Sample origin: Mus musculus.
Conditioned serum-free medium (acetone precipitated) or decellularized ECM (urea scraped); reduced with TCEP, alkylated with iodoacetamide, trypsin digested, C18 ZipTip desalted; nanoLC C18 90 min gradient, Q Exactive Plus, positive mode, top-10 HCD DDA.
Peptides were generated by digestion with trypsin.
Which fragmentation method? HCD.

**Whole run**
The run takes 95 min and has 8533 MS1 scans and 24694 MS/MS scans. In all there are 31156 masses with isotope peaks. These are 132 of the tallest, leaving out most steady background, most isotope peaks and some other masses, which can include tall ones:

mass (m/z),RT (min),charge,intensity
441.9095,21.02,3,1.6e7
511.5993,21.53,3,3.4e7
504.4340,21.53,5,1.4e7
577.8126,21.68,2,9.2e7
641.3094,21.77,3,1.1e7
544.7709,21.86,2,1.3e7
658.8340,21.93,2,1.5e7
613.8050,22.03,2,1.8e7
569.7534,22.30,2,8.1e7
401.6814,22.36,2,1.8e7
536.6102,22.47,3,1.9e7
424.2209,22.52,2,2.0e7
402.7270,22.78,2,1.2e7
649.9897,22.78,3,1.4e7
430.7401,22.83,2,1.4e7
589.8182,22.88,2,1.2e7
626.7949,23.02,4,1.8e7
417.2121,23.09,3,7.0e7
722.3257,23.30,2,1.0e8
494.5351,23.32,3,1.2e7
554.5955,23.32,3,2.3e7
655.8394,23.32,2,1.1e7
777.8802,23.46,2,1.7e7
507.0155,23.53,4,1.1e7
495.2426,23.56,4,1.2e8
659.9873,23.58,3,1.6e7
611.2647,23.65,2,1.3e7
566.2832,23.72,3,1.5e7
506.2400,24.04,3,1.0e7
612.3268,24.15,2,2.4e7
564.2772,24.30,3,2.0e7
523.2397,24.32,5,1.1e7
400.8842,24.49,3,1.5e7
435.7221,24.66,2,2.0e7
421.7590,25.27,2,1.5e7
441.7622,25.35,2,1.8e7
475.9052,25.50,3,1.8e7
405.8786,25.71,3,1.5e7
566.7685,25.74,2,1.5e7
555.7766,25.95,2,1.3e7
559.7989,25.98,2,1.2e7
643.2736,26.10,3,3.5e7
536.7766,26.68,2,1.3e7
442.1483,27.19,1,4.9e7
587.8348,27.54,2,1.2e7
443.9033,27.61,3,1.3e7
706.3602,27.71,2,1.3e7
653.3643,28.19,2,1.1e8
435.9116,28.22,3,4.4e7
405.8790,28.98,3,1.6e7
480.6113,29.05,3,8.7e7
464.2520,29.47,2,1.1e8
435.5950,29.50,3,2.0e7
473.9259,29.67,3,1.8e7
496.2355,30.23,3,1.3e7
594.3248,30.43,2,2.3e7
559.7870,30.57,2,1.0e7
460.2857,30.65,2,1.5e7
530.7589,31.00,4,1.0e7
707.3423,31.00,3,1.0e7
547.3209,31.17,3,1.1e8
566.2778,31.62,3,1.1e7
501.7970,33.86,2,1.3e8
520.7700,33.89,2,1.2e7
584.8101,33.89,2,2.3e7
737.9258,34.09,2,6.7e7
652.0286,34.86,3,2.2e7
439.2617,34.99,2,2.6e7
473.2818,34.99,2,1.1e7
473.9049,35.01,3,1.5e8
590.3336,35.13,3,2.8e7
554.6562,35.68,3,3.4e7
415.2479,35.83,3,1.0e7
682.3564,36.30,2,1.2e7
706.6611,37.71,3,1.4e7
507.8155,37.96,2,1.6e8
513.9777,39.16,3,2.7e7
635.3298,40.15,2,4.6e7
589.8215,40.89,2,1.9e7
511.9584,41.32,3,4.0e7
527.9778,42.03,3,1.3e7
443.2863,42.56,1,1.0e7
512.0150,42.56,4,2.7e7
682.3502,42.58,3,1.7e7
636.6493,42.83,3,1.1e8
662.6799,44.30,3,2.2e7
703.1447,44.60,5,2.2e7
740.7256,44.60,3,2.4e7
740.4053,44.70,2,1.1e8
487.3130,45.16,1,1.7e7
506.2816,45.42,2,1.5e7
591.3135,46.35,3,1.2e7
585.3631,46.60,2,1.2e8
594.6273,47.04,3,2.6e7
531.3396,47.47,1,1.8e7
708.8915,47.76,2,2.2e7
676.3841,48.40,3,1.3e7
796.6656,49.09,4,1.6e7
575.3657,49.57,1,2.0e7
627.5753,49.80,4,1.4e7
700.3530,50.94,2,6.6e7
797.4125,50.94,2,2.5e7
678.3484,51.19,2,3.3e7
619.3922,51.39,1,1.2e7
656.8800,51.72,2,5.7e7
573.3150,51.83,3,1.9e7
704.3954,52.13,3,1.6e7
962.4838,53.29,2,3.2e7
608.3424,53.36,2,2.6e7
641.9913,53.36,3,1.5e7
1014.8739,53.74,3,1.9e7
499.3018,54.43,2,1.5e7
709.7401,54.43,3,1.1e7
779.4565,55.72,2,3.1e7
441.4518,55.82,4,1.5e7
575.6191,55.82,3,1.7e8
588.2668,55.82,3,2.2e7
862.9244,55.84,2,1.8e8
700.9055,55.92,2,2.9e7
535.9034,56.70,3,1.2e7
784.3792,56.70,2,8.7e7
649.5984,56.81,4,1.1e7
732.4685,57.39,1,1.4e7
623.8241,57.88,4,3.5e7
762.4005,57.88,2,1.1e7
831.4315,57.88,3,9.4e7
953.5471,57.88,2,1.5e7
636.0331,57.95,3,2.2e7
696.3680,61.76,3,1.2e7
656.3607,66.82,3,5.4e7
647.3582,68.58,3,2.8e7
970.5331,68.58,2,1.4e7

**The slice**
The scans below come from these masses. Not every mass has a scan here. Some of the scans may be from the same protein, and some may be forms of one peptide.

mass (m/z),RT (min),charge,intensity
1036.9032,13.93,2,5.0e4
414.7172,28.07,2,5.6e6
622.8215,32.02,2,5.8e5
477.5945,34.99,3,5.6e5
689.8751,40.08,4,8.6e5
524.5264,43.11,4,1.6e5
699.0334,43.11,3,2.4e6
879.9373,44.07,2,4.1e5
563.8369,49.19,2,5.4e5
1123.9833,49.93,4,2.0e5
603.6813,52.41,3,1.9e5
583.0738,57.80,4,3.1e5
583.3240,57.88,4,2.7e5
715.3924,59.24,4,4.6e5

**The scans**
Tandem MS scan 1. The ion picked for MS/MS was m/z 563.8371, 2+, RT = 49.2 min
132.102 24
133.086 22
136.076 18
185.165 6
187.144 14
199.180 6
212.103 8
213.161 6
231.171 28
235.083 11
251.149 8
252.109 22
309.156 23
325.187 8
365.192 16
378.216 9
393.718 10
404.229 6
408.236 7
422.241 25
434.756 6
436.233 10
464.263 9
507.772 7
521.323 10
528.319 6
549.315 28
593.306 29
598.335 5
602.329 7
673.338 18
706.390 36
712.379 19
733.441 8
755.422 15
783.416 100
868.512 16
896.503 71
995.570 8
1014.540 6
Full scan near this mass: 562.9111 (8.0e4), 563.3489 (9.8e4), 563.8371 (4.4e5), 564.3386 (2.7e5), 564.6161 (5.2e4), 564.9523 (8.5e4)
Annotated peaks: no ion series assigned
Candidate: no reliable match

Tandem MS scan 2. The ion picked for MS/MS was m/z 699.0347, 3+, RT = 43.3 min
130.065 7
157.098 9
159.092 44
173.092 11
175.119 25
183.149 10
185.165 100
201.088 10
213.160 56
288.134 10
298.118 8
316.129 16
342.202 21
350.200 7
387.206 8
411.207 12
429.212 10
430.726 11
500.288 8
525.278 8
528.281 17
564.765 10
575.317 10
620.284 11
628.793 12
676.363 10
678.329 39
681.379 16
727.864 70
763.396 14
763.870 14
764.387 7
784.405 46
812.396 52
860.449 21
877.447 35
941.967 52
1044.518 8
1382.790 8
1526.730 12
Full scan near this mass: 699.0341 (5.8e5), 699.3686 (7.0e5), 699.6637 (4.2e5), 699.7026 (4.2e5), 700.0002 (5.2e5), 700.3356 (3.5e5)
Annotated peaks: 175.12: y1, 350.20: y6++, 564.77: y10++, 628.79: y11++, 678.33: y12++, 727.86: y13++, 784.41: y14++, 877.45: y15++, 941.97: y16++, 213.16: b2, 342.20: b3, 528.28: b4, 681.38: y6-H2O, 620.28: y11-NH3++, 185.17: a2, 500.29: a4, 157.10: int VG, 288.13: int EW-CO, 298.12: int EW-H2O, 316.13: int EW, 429.21: int EWI, 525.28: int PDVGR, 159.09: W immonium
Candidate: LVEWIVVQC[Carbamidomethyl]GPDVGRPDR 99%
Protein: Transgelin (Tagln, P37804)

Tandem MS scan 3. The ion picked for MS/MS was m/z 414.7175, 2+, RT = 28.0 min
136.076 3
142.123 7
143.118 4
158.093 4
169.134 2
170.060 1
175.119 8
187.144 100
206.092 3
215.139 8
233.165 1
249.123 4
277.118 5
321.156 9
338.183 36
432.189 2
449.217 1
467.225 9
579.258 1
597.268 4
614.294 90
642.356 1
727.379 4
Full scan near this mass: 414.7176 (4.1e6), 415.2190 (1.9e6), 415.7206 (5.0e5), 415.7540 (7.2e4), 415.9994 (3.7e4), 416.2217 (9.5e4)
Annotated peaks: 614.29: y5, 727.38: y6, 215.14: b2, 467.23: b4, 597.27: y5-NH3, 449.22: b4-H2O, 187.14: a2
Candidate: TIHDNTK 75%; something else 25%
Protein: Intermembrane lipid transfer protein VPS13C (Vps13c, Q8BX70), if the peptide is right

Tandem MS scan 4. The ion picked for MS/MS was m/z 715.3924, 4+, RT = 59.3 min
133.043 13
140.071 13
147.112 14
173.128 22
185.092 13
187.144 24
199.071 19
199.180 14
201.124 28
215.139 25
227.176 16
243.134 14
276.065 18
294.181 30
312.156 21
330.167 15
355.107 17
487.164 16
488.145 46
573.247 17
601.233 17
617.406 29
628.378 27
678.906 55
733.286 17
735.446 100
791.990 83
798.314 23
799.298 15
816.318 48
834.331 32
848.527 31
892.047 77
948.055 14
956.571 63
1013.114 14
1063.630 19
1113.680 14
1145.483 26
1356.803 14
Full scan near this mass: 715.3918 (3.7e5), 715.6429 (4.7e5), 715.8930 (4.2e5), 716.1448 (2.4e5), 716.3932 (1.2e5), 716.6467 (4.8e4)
Annotated peaks: 147.11: y1, 294.18: y2, 617.41: y5, 1113.68: y9, 628.38: y11++, 1356.80: y12, 678.91: y12++, 735.45: y13++, 791.99: y14++, 848.53: y15++, 892.05: y16++, 956.57: y17++, 1013.11: y18++, 1063.63: y19++, 733.29: b6, 834.33: b7, 948.06: y17-NH3++, 487.16: b4-H2O, 488.15: b4-NH3, 601.23: b5-NH3, 816.32: b7-H2O, 1145.48: b10-H2O, 173.13: int SL-CO, 187.14: int TL-CO, 199.18: int LL-CO, 201.12: int SL, 215.14: int TL, 227.18: int LL, 243.13: int LE, 276.07: int C[Carbamidomethyl]D, 312.16: int LDT-H2O, 330.17: int LDT, 133.04: C(cam) immonium
Candidate: QTC[Carbamidomethyl]DLDTLESLLLTAADRPKPLLFK 99%
Protein: UDP-glucose:glycoprotein glucosyltransferase 1 (Uggt1, Q6P5E4)

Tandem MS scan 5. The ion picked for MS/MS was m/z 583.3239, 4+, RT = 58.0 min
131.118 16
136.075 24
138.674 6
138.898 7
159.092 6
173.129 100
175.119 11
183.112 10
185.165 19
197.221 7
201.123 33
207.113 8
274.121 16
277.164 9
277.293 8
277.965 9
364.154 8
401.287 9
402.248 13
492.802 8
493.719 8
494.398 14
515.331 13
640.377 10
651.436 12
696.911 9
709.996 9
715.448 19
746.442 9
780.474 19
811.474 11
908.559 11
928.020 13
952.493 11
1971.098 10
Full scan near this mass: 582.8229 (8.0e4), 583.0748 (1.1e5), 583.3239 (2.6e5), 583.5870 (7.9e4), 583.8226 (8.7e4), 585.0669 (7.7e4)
Annotated peaks: 175.12: y1, 401.29: y3, 651.44: y5, 780.47: y6, 908.56: y7, 640.38: y10++, 696.91: y11++, 746.44: y12++, 928.02: y15++, 201.12: b2, 183.11: b2-H2O, 173.13: a2, 274.12: int LC[Carbamidomethyl]
Candidate: TVLC[Carbamidomethyl]SFEVLEELKEHLLLR selected as M+2 99%
Protein: Cathepsin F (Ctsf, Q9R013)

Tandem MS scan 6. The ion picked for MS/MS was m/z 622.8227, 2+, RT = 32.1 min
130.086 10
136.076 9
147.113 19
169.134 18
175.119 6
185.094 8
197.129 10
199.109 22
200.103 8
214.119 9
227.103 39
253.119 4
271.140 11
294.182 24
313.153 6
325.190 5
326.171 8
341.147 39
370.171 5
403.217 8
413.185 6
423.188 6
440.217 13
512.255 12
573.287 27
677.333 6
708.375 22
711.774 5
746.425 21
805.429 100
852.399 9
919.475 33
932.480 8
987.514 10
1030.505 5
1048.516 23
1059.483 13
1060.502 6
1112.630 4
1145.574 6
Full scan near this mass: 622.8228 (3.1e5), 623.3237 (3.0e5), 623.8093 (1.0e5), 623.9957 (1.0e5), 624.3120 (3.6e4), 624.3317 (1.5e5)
Annotated peaks: 147.11: y1, 294.18: y2, 708.38: y6, 805.43: y7, 403.22: y7++, 919.48: y8, 1048.52: y9, 1145.57: y10, 573.29: y10++, 197.13: b2, 326.17: b3, 440.22: b4, 852.40: b8, 130.09: y1-NH3, 1030.51: y9-H2O, 423.19: b4-NH3, 169.13: a2, 185.09: int PS, 199.11: int PE-CO, 227.10: int PE, 341.15: int PEN, 413.19: int PPSM, 512.26: int PPSMV
Candidate: VPENPPSMVFK 99%
Protein: Transgelin (Tagln, P37804)

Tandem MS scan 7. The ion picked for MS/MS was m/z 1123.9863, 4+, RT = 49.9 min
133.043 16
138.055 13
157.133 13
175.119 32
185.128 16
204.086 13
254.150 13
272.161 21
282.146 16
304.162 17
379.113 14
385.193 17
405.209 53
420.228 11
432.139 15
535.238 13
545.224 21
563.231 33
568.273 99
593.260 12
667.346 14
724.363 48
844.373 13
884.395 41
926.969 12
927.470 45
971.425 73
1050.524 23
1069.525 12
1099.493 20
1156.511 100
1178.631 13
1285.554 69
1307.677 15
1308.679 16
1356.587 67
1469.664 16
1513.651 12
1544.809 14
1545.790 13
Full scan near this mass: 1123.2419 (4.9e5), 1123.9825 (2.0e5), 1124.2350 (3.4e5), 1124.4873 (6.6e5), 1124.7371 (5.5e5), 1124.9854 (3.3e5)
Annotated peaks: 175.12: y1, 304.16: y2, 405.21: y3, 568.27: y4, 667.35: y5, 724.36: y6, 884.40: y7, 971.43: y8, 1099.49: y9, 1156.51: y10, 1285.55: y11, 1356.59: y12, 1469.66: y13, 185.13: b2, 272.16: b3, 563.23: b5, 844.37: b8, 254.15: b3-H2O, 385.19: b4-H2O, 545.22: b5-H2O, 157.13: a2, 535.24: a5, 282.15: int PPS, 379.11: int SMC[Carbamidomethyl], 133.04: C(cam) immonium
Candidate: ALSMC[Carbamidomethyl]PPSPLGC[Carbamidomethyl]ELVKEPGC[Carbamidomethyl]GC[Carbamidomethyl]C[Carbamidomethyl]MTC[Carbamidomethyl]ALAEGQSC[Carbamidomethyl]GVYTER 90%
Protein: Insulin-like growth factor-binding protein 5 (Igfbp5, Q07079)

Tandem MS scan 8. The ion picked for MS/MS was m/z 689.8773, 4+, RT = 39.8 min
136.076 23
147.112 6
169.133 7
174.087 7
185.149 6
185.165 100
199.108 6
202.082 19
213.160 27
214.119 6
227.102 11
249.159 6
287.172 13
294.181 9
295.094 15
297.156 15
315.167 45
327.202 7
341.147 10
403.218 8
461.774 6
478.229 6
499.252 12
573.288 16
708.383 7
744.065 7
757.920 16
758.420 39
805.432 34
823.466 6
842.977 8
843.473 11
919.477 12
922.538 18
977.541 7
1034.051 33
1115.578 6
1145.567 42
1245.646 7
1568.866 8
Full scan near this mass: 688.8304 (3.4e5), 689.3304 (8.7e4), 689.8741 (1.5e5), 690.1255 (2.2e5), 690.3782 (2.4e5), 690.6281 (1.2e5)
Against scan 6, this peptide measures about 1511.85 Da heavier. Recurring here: scan 6's y1, y2, y6, y7, y7++, y8, y10 and y10++.
Annotated peaks: 147.11: y1, 294.18: y2, 708.38: y6, 805.43: y7, 403.22: y7++, 919.48: y8, 1145.57: y10, 573.29: y10++, 1568.87: y14, 1034.05: y19++, 1115.58: y20++, 744.07: y20+++, 213.16: b2, 327.20: b3, 297.16: y5-H2O++, 185.17: a2, 174.09: int NS-CO, 199.11: int PE-CO, 202.08: int NS, 214.12: int VN, 227.10: int PE, 315.17: int NSL, 341.15: int PEN, 478.23: int NSLY, 499.25: int PEGSK, 136.08: Y immonium
Candidate: LVNSLYPEGSKPVKVPENPPSMVFK 90%
Protein: Transgelin (Tagln, P37804)

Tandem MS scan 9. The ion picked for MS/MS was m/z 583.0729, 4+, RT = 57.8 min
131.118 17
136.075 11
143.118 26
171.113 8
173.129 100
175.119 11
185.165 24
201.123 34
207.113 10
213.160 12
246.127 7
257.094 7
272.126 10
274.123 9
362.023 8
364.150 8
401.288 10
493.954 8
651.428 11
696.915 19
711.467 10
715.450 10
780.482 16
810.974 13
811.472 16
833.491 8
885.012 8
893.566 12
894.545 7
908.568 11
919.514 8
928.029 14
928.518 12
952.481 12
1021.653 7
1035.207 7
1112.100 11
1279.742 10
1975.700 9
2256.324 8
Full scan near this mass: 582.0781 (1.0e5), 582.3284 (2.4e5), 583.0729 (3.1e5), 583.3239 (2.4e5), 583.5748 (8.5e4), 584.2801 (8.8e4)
Annotated peaks: 175.12: y1, 401.29: y3, 651.43: y5, 780.48: y6, 908.57: y7, 1021.65: y8, 1279.74: y10, 696.92: y11++, 810.97: y13++, 928.03: y15++, 201.12: b2, 919.51: y15-NH3++, 173.13: a2, 185.17: int VL-CO, 213.16: int VL, 246.13: int LC[Carbamidomethyl]-CO, 274.12: int LC[Carbamidomethyl], 364.15: int SFE, 811.47: y13++ isotope
Candidate: TVLC[Carbamidomethyl]SFEVLEELKEHLLLR selected as M+1 99%
Protein: Cathepsin F (Ctsf, Q9R013)

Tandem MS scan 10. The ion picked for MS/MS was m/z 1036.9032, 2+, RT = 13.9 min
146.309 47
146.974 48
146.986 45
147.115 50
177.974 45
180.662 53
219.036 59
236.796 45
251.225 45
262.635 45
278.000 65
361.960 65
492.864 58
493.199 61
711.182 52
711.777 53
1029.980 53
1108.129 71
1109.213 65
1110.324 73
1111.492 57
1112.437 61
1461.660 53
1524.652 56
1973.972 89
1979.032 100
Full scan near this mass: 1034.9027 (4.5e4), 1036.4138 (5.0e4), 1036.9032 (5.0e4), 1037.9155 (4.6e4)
Annotated peaks: no ion series assigned
Candidate: unidentified

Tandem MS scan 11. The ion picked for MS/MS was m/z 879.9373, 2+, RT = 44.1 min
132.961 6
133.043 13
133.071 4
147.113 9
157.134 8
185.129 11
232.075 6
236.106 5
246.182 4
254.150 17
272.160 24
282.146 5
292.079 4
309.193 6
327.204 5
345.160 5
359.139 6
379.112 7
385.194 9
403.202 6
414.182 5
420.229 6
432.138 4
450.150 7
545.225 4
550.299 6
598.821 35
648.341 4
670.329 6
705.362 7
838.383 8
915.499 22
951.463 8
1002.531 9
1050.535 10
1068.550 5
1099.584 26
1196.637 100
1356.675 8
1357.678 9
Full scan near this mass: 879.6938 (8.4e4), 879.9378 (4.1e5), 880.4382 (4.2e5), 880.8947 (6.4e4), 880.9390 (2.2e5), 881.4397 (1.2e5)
Annotated peaks: 147.11: y1, 246.18: y2, 648.34: y5, 705.36: y6, 915.50: y8, 1002.53: y9, 1099.58: y10, 550.30: y10++, 1196.64: y11, 598.82: y11++, 1356.68: y12, 185.13: b2, 272.16: b3, 403.20: b4, 670.33: y12-NH3++, 254.15: b3-H2O, 385.19: b4-H2O, 545.23: b5-H2O, 157.13: a2, 282.15: int PPS, 292.08: int MC[Carbamidomethyl], 379.11: int SMC[Carbamidomethyl], 133.04: C(cam) immonium, 1357.68: y12 isotope
Candidate: ALSMC[Carbamidomethyl]PPSPLGC[Carbamidomethyl]ELVK 99%
Protein: Insulin-like growth factor-binding protein 5 (Igfbp5, Q07079)

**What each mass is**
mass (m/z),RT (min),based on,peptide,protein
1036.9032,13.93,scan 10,unknown,-
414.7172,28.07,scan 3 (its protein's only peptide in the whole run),TIHDNTK (uncertain),"Vps13c, if the peptide is right (rests on one peptide)"
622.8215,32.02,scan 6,VPENPPSMVFK,Tagln
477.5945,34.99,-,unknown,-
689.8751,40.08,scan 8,LVNSLYPEGSKPVKVPENPPSMVFK,Tagln
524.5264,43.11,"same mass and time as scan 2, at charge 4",LVEWIVVQC[Carbamidomethyl]GPDVGRPDR,Tagln
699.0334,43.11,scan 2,LVEWIVVQC[Carbamidomethyl]GPDVGRPDR,Tagln
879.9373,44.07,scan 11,ALSMC[Carbamidomethyl]PPSPLGC[Carbamidomethyl]ELVK,Igfbp5
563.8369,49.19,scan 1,unknown,-
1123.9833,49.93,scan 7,ALSMC[Carbamidomethyl]PPSPLGC[Carbamidomethyl]ELVKEPGC[Carbamidomethyl]GC[Carbamidomethyl]C[Carbamidomethyl]MTC[Carbamidomethyl]ALAEGQSC[Carbamidomethyl]GVYTER,Igfbp5
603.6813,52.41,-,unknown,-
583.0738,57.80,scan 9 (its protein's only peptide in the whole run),TVLC[Carbamidomethyl]SFEVLEELKEHLLLR selected as M+1,Ctsf (rests on one peptide)
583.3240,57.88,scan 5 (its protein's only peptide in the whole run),TVLC[Carbamidomethyl]SFEVLEELKEHLLLR selected as M+2,Ctsf (rests on one peptide)
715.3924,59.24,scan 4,QTC[Carbamidomethyl]DLDTLESLLLTAADRPKPLLFK,Uggt1

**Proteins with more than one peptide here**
- Scans 2, 6 and 8: 3 peptides of Transgelin (Tagln, P37804). These scans cover residues 30-47 and 65-89 of its 201 residues.
- Scans 7 and 11: 2 peptides of Insulin-like growth factor-binding protein 5 (Igfbp5, Q07079). These scans cover residues 33-72 of its 271 residues.